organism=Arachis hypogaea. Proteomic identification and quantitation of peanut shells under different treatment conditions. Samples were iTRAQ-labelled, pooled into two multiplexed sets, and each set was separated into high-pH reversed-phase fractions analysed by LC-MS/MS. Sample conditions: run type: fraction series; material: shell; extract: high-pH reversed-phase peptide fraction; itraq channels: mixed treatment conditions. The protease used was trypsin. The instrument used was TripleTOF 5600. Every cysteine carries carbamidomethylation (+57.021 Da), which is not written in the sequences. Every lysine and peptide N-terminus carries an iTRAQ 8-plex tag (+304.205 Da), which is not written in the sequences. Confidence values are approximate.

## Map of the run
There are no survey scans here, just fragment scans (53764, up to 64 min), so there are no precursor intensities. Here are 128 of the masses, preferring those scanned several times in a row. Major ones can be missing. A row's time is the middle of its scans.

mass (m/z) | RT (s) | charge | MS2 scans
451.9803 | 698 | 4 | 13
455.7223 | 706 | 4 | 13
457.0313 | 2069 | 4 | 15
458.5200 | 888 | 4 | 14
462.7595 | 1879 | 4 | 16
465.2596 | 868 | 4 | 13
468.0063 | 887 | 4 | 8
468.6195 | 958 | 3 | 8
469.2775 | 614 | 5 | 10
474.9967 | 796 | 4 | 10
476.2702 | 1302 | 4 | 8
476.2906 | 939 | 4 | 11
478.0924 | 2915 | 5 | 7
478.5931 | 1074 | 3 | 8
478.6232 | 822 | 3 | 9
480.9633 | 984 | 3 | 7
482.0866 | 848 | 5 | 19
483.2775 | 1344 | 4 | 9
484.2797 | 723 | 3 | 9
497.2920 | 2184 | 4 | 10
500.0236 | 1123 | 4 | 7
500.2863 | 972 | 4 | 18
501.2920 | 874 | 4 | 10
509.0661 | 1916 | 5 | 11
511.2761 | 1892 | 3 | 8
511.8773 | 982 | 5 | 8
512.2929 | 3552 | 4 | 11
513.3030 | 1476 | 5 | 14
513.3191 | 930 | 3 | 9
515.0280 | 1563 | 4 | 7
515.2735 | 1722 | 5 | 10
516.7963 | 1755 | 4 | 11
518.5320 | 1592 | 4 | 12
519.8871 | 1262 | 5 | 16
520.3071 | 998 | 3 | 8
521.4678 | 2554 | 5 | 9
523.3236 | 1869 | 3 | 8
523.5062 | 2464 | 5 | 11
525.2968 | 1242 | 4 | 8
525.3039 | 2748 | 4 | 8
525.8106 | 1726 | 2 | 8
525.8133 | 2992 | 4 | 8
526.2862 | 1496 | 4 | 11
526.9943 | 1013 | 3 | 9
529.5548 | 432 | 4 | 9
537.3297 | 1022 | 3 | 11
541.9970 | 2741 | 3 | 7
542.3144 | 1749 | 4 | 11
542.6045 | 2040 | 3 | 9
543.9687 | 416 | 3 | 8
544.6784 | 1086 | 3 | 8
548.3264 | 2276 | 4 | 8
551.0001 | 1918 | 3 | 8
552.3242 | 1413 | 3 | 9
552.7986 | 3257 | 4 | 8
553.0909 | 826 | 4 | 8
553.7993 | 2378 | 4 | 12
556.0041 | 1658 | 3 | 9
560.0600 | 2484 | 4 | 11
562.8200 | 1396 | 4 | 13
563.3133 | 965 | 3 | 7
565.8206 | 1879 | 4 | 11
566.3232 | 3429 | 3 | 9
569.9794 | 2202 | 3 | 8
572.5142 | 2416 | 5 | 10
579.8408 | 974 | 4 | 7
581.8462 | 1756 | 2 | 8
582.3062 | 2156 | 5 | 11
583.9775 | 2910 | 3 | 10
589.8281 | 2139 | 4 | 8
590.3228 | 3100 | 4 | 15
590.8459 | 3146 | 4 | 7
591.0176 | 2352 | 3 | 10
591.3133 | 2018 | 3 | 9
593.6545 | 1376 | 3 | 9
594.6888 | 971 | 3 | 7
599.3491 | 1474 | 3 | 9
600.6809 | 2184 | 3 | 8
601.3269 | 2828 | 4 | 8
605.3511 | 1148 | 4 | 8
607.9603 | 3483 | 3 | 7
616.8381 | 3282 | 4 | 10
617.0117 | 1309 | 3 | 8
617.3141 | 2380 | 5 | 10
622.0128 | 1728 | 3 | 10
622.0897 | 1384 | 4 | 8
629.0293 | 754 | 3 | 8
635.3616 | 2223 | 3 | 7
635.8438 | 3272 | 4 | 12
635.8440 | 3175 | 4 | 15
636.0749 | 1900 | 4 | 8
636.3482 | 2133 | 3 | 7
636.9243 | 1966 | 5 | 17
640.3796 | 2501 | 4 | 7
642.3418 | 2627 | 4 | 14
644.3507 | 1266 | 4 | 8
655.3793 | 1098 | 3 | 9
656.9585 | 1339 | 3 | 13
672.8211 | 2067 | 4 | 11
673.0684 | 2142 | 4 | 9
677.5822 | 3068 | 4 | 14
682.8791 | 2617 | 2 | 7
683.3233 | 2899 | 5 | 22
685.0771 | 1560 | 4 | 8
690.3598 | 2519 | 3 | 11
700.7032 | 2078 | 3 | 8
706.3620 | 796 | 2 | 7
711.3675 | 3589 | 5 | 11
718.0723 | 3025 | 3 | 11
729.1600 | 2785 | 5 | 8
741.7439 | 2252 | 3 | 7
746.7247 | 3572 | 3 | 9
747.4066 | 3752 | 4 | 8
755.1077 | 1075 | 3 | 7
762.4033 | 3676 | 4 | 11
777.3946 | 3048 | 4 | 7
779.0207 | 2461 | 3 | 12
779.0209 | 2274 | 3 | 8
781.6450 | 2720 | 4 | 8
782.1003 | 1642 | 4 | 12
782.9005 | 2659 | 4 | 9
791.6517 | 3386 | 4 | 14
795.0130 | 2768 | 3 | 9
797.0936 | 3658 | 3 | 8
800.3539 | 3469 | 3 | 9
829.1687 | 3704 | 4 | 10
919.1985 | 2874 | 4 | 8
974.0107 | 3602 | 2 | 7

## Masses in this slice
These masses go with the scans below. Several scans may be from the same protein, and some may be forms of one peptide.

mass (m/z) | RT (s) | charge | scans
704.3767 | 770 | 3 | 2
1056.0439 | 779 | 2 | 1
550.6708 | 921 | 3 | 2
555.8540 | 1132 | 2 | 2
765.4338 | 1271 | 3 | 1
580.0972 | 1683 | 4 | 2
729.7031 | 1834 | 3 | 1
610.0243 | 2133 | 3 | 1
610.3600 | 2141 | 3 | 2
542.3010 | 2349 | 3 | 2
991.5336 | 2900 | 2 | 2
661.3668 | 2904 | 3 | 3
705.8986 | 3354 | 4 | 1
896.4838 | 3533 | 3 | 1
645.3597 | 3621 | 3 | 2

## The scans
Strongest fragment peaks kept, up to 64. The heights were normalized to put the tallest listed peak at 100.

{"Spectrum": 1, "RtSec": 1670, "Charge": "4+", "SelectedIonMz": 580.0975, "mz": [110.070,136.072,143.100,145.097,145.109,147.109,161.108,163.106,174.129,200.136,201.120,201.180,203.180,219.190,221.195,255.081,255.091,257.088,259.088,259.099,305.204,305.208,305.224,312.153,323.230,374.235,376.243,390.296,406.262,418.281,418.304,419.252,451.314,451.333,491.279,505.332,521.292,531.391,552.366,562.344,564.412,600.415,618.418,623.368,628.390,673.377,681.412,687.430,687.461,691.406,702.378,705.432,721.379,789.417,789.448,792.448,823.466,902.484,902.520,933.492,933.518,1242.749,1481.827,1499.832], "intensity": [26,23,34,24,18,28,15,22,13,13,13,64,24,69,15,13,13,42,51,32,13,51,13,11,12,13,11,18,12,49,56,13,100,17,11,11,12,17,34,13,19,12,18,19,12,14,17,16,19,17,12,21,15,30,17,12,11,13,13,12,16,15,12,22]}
Peaks accounted for: y1 +K at 451.314 | y2 +T at 552.366 | y3 +E at 681.412 | y5 +KE at 1242.749 | y7 +EQ at 1499.832 | b1 +I at 418.304 | b2 +L at 531.391 | b3 +S at 618.418 | b4 +S at 705.432 | y4-18 at 792.448 | y7-18 at 1481.827 | b4-18 at 687.430 | a1 at 390.296
Peptide call: ILSSIEQKEETK
P(correct): 99%
Other contenders: n/a
Protein: 14-3-3 domain-containing protein (Ahy_A08g039906, A0A445ACY5)

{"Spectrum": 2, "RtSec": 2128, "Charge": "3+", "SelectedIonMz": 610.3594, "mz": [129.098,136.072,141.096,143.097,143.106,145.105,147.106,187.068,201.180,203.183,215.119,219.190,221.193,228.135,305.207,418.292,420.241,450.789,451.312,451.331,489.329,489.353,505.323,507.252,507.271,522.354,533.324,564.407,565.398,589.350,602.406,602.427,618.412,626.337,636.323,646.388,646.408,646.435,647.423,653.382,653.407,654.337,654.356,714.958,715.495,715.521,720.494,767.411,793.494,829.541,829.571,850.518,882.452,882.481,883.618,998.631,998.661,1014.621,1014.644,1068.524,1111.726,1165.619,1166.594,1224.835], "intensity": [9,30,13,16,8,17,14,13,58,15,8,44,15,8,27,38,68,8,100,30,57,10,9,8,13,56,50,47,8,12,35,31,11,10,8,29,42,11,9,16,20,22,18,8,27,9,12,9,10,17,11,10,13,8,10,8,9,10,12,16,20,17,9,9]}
Peaks accounted for: y2 +LK at 564.407 | y4 +GV at 720.494 | b1 +D at 420.241 | b2 +L at 533.324 | b3 +I at 646.408 | b8 at 1165.619 | a2 at 505.323 | a3 at 618.412
Peptide call: DLIFGEEGVLK selected as M+1
P(correct): 99%
Other contenders: n/a
Protein: Ketose-bisphosphate aldolase class-II family protein (DS421_19g645800, A0A6B9V6H0)

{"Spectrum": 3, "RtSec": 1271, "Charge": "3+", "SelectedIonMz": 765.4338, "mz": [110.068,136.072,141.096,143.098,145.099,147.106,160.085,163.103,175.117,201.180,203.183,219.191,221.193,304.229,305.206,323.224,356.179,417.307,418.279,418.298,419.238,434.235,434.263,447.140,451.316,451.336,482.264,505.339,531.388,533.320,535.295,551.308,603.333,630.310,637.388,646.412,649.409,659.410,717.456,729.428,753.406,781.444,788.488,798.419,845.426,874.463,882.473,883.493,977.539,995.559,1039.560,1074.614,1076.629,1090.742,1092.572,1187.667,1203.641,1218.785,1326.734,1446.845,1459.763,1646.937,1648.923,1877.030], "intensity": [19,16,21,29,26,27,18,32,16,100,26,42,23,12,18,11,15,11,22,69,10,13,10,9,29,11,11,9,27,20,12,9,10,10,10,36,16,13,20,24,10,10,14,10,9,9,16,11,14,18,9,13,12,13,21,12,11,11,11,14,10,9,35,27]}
Peaks accounted for: y1 +K at 451.316 | y3 +PT at 649.409 | y9^2 at 659.410 | y10 +E at 1446.845 | y11^2 +D at 781.444 | y12 +S at 1648.923 | y13^2 +N(deam) at 882.473 | y14 +I at 1877.030 | b1 +I at 418.298 | b2 +I at 531.388 | b3 +N(deam) at 646.412 | y4-17 at 788.488
Peptide call: IIN(deam)SDEVQSVVRPTK
P(correct): 98%
Other contenders: n/a
Protein: 60S ribosomal protein L4/L1 (A0A075BIU4)

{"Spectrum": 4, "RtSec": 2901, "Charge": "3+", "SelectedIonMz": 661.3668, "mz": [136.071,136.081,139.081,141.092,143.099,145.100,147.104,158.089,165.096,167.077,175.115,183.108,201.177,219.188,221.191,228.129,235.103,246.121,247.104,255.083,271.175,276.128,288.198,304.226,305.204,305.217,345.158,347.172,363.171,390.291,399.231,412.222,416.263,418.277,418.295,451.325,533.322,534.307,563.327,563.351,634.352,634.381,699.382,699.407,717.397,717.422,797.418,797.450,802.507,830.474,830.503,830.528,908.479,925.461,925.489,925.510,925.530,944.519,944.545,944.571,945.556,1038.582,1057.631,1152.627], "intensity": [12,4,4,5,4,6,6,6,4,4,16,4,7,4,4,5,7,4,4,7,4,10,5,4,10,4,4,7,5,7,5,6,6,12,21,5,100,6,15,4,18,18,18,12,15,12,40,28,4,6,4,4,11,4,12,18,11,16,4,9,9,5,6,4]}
Peaks accounted for: y2 +LR at 288.198 | y3 +Q at 416.263 | y4 +F at 563.327 | y6 +YA at 797.418 | y7 +Q at 925.489 | y8 +L at 1038.582 | y9 +N at 1152.627 | b1 +I at 418.295 | b2 +D at 533.322 | b4 +PS at 717.397 | b5 +L at 830.503 | b6 +N at 944.545 | b7 +L at 1057.631 | y2-17 at 271.175 | y3-17 at 399.231 | y7-17 at 908.479 | b4-18 at 699.407 | AFQ internal at 347.172 | PSLN internal at 412.222
Peptide call: IDPSLNLQYAFQLR
P(correct): 99%
Other contenders: n/a
Protein: Peroxidase (Ahy_B01g055054, A0A445AUY4)

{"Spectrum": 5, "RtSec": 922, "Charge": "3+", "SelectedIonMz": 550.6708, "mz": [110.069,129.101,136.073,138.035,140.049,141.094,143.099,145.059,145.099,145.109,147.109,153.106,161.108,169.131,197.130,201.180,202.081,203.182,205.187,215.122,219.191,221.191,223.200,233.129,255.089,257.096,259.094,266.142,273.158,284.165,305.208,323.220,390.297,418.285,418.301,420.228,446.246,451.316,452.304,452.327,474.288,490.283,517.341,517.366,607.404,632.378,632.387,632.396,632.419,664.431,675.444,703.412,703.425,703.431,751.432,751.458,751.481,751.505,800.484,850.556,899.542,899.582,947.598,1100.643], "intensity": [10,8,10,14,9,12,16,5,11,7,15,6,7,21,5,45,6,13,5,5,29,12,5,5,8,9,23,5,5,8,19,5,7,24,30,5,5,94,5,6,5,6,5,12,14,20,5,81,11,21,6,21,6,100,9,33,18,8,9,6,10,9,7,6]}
Peaks accounted for: y1 +K at 451.316 | y3 +GV at 607.404 | y4 +G at 664.431 | y5 +S at 751.458 | y7 +PV at 947.598 | y7^2 at 474.288 | b1 +L at 418.301 | b2 +V at 517.366 | b3 +D at 632.396 | b4 +A at 703.431 | b5 +P at 800.484 | b6 +V at 899.542 | b9 +SGG at 1100.643 | a1 at 390.297 | PV internal at 197.130 | SGG internal at 202.081
Peptide call: LVDAPVSGGVK
P(correct): 99%
Other contenders: n/a
Protein: Ketose-bisphosphate aldolase class-II family protein (DS421_19g645800, A0A6B9V6H0)

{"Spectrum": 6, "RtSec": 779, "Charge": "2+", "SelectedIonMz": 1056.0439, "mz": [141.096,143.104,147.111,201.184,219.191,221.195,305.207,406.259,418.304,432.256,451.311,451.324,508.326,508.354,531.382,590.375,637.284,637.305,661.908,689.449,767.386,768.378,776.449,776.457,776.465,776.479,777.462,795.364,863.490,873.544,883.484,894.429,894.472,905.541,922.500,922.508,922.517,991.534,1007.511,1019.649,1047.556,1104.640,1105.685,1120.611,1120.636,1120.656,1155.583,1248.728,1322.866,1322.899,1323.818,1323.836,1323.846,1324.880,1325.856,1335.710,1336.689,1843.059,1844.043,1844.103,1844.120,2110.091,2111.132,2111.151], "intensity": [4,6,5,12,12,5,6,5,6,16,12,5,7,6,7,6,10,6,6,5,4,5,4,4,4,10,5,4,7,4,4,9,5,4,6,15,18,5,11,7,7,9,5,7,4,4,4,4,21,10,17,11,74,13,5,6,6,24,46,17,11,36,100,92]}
Peaks accounted for: y1 +K at 451.324 | y4 +PNN at 776.457 | y5 +S at 863.490 | y6 +Q at 991.534 | y7 +I at 1104.640 | b3 +GCD at 637.284 | b5 +AS at 795.364 | b6 +V at 894.429 | b7 +L at 1007.511 | b8 +I at 1120.611 | b10 +QS at 1335.710 | precursor-17^2 at 1047.556 | precursor at 2111.132
Peptide call: GCDASVLIQSPNNK
P(correct): 90%
Other contenders: n/a
Protein: Peroxidase (Ahy_B01g055054, A0A445AUY4)

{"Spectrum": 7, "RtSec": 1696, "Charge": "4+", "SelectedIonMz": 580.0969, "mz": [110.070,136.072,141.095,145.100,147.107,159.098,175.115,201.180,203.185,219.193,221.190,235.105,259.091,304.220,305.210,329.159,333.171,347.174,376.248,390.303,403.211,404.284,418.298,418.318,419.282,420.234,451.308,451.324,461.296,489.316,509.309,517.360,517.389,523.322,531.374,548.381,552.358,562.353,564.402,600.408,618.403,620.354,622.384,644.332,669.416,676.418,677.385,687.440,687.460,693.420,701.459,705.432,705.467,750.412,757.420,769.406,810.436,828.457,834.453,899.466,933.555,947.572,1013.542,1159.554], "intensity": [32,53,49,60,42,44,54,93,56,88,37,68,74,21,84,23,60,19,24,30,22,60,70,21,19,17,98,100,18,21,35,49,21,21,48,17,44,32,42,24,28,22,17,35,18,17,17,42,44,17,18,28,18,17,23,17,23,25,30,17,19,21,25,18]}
Same precursor as scan 1 and at about the same time. The peaks in common include that scan's b1, b3, b4, y1 and y2.
Peaks accounted for: y1 +K at 451.324 | y2 +T at 552.358 | y4 +EE at 810.436 | y7^2 +EQK at 750.412 | b1 +I at 418.298 | b2 +L at 531.374 | b3 +S at 618.403 | b4 +S at 705.432 | b6 +IE at 947.572 | y6-17^2 at 677.385 | b3-18 at 600.408 | b4-18 at 687.440 | a1 at 390.303 | whole tag at 305.210
Peptide call: ILSSIEQKEETK
P(correct): 99%
Other contenders: n/a
Protein: 14-3-3 domain-containing protein (Ahy_A08g039906, A0A445ACY5)

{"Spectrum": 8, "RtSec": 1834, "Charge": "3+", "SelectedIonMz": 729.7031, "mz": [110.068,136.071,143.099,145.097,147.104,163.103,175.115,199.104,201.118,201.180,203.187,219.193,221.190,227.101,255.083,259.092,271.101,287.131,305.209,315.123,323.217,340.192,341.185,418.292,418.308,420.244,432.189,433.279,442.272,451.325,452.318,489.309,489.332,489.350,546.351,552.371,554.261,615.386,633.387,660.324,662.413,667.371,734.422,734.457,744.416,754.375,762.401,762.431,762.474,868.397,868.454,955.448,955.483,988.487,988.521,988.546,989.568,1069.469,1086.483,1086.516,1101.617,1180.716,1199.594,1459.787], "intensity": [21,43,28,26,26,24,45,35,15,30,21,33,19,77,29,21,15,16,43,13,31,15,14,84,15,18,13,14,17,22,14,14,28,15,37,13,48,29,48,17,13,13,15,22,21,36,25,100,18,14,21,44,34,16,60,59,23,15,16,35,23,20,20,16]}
Peaks accounted for: y4 at 554.261 | y6 +SL at 754.375 | y8 +SN at 955.448 | y9 +M at 1086.483 | y10 +L at 1199.594 | b1 +L at 418.292 | b2 +A at 489.332 | b3 +G at 546.351 | b4 +S at 633.387 | b5 +E at 762.431 | b7 +PE at 988.521 | b8 +L at 1101.617 | y2-17 at 287.131 | y9-17 at 1069.469 | b4-18 at 615.386 | b5-18 at 744.416
Peptide call: LAGSEPELMSNSLSYER
P(correct): 99%
Other contenders: n/a
Protein: MBD domain-containing protein (Ahy_A05g024608, A0A445D642)

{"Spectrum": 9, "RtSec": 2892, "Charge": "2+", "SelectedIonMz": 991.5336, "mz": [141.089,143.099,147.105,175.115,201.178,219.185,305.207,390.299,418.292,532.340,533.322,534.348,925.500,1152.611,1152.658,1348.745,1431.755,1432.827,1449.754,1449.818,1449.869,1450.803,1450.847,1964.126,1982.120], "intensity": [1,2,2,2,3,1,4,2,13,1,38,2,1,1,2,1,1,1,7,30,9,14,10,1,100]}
The same neutral mass as scan 4, in a different charge state and at about the same time. Shared peaks include that scan's b1, b2, y7 and y9.
Peaks accounted for: y7 at 925.500 | y9 +NL at 1152.611 | b1 +I at 418.292 | b2 +D at 533.322 | b9 at 1348.745 | y12-18 at 1431.755 | a1 at 390.299
Peptide call: IDPSLNLQYAFQLR
P(correct): 90%
Other contenders: n/a
Protein: Peroxidase (Ahy_B01g055054, A0A445AUY4)

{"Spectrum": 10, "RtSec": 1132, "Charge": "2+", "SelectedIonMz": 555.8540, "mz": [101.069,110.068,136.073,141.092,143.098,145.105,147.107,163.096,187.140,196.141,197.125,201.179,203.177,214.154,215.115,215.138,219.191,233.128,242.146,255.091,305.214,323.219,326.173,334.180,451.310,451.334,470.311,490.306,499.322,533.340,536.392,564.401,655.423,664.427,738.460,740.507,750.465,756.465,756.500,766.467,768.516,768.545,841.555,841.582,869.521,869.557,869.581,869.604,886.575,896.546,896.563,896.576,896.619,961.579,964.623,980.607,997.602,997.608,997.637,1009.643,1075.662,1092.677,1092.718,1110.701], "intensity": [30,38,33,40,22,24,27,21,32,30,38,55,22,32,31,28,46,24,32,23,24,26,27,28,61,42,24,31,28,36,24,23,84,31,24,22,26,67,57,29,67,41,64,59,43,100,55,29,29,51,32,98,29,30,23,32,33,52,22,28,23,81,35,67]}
Peaks accounted for: -
Peptide call: none found

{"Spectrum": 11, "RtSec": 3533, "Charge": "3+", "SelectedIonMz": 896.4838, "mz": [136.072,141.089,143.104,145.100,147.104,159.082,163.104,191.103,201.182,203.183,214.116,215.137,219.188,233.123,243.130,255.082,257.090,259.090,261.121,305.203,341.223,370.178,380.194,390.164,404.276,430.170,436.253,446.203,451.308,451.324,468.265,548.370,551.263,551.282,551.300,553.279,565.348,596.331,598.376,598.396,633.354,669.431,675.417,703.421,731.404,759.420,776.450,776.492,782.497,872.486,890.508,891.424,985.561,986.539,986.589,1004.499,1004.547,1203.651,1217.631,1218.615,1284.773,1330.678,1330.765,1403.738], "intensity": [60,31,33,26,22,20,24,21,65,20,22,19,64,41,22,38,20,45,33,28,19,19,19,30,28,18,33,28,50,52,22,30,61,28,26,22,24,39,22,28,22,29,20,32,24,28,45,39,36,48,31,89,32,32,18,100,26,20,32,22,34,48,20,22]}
Peaks accounted for: y1 +K at 451.324 | y2 +F at 598.396 | y3 +A at 669.431 | y4 +I at 782.497 | y8 at 1284.773 | b2 +YQ at 596.331 | b4 +YL at 872.486 | b5 +L at 985.561 | b7 +FA at 1203.651 | b9 +AE at 1403.738 | a3 at 731.404 | precursor-18^3 at 890.508
Peptide call: YQYLLFAAEPYEIIAFK
P(correct): 99%
Other contenders: n/a
Protein: Matrin-type domain-containing protein (Ahy_A10g047234, A0A445B220)

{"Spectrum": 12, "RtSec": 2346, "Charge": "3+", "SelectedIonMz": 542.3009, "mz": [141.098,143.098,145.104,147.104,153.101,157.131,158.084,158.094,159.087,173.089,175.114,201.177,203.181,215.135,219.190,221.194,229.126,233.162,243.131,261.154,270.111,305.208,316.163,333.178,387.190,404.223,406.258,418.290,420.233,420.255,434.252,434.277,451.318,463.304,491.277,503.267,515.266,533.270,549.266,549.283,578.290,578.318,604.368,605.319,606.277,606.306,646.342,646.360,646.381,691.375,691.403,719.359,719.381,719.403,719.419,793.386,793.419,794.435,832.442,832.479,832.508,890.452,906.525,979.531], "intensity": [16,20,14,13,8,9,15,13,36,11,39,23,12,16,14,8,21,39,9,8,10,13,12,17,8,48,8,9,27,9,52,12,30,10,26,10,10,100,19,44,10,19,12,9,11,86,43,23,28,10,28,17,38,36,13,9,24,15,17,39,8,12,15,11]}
Peaks accounted for: y4 at 404.223 | y5 +E at 533.270 | y6 +L at 646.360 | y7 +F at 793.419 | b1 +E at 434.252 | b2 +N(deam) at 549.283 | b3 +G at 606.306 | b4 +L at 719.381 | b5 +L at 832.479 | b6 +F at 979.531 | y1-17 at 158.094 | y2-17 at 229.126 | y3-17 at 316.163 | y5-18 at 515.266 | a1 at 406.258 | a3 at 578.318
Peptide call: EN(deam)GLLFLEASAR
P(correct): 99%
Other contenders: n/a
Protein: Matrin-type domain-containing protein (Ahy_A10g047234, A0A445B220)

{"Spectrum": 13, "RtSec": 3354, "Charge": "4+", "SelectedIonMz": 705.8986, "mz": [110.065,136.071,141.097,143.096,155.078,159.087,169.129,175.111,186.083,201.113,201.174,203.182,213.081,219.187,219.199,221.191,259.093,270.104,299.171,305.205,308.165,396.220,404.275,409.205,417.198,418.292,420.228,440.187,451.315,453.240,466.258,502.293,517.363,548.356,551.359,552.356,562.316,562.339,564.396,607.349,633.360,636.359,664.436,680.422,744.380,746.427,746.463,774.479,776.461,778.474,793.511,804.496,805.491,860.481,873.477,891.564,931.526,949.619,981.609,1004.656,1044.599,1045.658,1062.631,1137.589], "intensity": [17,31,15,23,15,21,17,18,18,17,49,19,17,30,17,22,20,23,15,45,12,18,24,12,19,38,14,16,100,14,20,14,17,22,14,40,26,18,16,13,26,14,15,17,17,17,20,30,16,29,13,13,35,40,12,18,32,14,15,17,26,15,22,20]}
Peaks accounted for: y1 +K at 451.315 | y2 +T at 552.356 | y3 +Q at 680.422 | y4 +L at 793.511 | b2 +WA at 562.339 | b3 +A at 633.360 | b4 +I at 746.463 | b5 +N at 860.481 | b6 +A at 931.526 | b7 +I at 1044.599 | AIN internal at 299.171 | LSTD internal at 417.198
Peptide call: WAAINAIGQLSTDLGPDLQTK
P(correct): 99%
Other contenders: n/a
Protein: TOG domain-containing protein (Ahy_B06g084214, A0A444YRE2)

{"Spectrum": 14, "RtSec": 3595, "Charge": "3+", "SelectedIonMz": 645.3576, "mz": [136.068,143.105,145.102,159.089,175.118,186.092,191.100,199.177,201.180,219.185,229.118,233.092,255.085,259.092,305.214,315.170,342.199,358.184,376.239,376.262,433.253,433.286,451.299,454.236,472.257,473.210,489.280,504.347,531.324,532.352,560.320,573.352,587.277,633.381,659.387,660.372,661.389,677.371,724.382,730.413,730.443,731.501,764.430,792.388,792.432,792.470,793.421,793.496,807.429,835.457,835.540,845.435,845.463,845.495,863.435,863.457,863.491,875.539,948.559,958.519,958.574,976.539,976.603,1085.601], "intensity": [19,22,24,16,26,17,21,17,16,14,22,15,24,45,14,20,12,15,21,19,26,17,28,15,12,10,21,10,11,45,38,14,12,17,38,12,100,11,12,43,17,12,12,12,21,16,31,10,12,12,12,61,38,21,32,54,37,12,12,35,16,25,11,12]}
Peaks accounted for: y1 +R at 175.118 | y4 +NSI at 489.280 | y5 +A at 560.320 | y6 +V at 659.387 | y7 +A at 730.413 | y8 +D at 845.435 | y9 +I at 958.519 | b4 at 661.389 | b5 +M at 792.432 | b6 +A at 863.457 | b7 +I at 976.539 | y4-17 at 472.257 | b6-18 at 845.463 | a3 at 504.347 | a4 at 633.381 | a5 at 764.430 | a6 at 835.457 | IID internal at 342.199 | whole tag at 305.214
Peptide call: AGVEMAIIDAVANSIR
P(correct): 99%
Other contenders: n/a
Protein: Dipeptide epimerase (Ahy_B03g061924, A0A444ZSH0)

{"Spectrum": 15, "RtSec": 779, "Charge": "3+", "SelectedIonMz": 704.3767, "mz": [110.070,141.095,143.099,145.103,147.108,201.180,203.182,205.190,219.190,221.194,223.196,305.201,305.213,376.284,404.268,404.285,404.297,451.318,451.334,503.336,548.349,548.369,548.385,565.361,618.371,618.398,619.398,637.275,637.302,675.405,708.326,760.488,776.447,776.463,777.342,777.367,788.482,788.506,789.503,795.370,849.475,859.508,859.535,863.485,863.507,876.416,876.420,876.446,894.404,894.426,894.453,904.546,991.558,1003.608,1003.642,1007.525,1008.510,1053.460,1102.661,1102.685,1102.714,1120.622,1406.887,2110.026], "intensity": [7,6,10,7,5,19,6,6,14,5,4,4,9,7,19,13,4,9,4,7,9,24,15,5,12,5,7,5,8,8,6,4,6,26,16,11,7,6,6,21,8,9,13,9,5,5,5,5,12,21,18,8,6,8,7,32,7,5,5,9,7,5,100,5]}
The same neutral mass as scan 6, in a different charge state and at about the same time. The peaks in common include that scan's b5, b6, b7, y1, y4 and y5.
Peaks accounted for: y1 +K at 451.318 | y2 +N at 565.361 | y4 +PN at 776.463 | y5 +S at 863.485 | y6 +Q at 991.558 | b3 +GCD at 637.302 | b4 +A at 708.326 | b5 +S at 795.370 | b6 +V at 894.426 | b7 +L at 1007.525 | b5-18 at 777.342 | b6-18 at 876.420 | whole tag at 305.213
Peptide call: GCDASVLIQSPNNK
P(correct): 99%
Other contenders: n/a
Protein: Peroxidase (Ahy_B01g055054, A0A445AUY4)

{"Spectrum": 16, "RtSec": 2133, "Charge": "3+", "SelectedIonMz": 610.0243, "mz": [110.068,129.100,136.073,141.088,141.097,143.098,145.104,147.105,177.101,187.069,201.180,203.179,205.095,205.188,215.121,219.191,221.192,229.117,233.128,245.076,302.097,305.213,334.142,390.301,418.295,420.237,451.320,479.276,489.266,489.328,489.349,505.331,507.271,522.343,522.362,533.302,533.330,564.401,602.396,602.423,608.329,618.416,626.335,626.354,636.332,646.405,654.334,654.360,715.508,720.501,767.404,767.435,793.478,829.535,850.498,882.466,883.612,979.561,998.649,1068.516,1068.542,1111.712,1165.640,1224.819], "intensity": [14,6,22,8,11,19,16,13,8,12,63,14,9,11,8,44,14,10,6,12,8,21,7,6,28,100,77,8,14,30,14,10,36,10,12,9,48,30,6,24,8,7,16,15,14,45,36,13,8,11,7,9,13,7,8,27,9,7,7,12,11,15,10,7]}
Peaks accounted for: y1 +K at 451.320 | y2 +L at 564.401 | y4 +GV at 720.501 | b1 +D at 420.237 | b2 +L at 533.330 | b3 +I at 646.405 | b4 +F at 793.478 | b5 +G at 850.498 | y8-17 at 1165.640 | a2 at 505.331 | a3 at 618.416 | FGE internal at 334.142 | whole tag at 305.213
Peptide call: DLIFGEEGVLK
P(correct): 99%
Other contenders: n/a
Protein: Ketose-bisphosphate aldolase class-II family protein (DS421_19g645800, A0A6B9V6H0)

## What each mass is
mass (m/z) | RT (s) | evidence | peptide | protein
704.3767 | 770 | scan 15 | GCDASVLIQSPNNK | Peroxidase (A0A445AUY4)
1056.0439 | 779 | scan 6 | GCDASVLIQSPNNK | Peroxidase (A0A445AUY4)
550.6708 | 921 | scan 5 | LVDAPVSGGVK | Ketose-bisphosphate aldolase class-II family protein (A0A6B9V6H0)
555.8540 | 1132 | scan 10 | no label | -
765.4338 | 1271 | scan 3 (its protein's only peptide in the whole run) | IIN(deam)SDEVQSVVRPTK | 60S ribosomal protein L4/L1 (A0A075BIU4) (rests on one peptide)
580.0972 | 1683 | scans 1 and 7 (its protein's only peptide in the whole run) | ILSSIEQKEETK | 14-3-3 domain-containing protein (A0A445ACY5) (rests on one peptide)
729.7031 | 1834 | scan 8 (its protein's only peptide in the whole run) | LAGSEPELMSNSLSYER | MBD domain-containing protein (A0A445D642) (rests on one peptide)
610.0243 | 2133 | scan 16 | DLIFGEEGVLK | Ketose-bisphosphate aldolase class-II family protein (A0A6B9V6H0)
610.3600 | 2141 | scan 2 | DLIFGEEGVLK selected as M+1 | Ketose-bisphosphate aldolase class-II family protein (A0A6B9V6H0)
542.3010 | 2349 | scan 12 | EN(deam)GLLFLEASAR | Matrin-type domain-containing protein (A0A445B220)
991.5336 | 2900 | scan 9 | IDPSLNLQYAFQLR | Peroxidase (A0A445AUY4)
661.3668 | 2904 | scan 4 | IDPSLNLQYAFQLR | Peroxidase (A0A445AUY4)
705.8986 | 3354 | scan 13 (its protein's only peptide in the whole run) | WAAINAIGQLSTDLGPDLQTK | TOG domain-containing protein (A0A444YRE2) (rests on one peptide)
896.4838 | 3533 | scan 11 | YQYLLFAAEPYEIIAFK | Matrin-type domain-containing protein (A0A445B220)
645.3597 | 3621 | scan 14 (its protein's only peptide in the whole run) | AGVEMAIIDAVANSIR | Dipeptide epimerase (A0A444ZSH0) (rests on one peptide)

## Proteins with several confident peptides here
- Scans 2, 5 and 16: 2 peptides of Ketose-bisphosphate aldolase class-II family protein (DS421_19g645800, A0A6B9V6H0). These scans cover residues 76-86 and 441-451 of its 1377 residues.
- Scans 4, 6, 9 and 15: 2 peptides of Peroxidase (Ahy_B01g055054, A0A445AUY4). These scans cover residues 73-86 and 219-232 of its 328 residues.
- Scans 11 and 12: 2 peptides of Matrin-type domain-containing protein (Ahy_A10g047234, A0A445B220). These scans cover residues 284-300 and 605-616 of its 692 residues.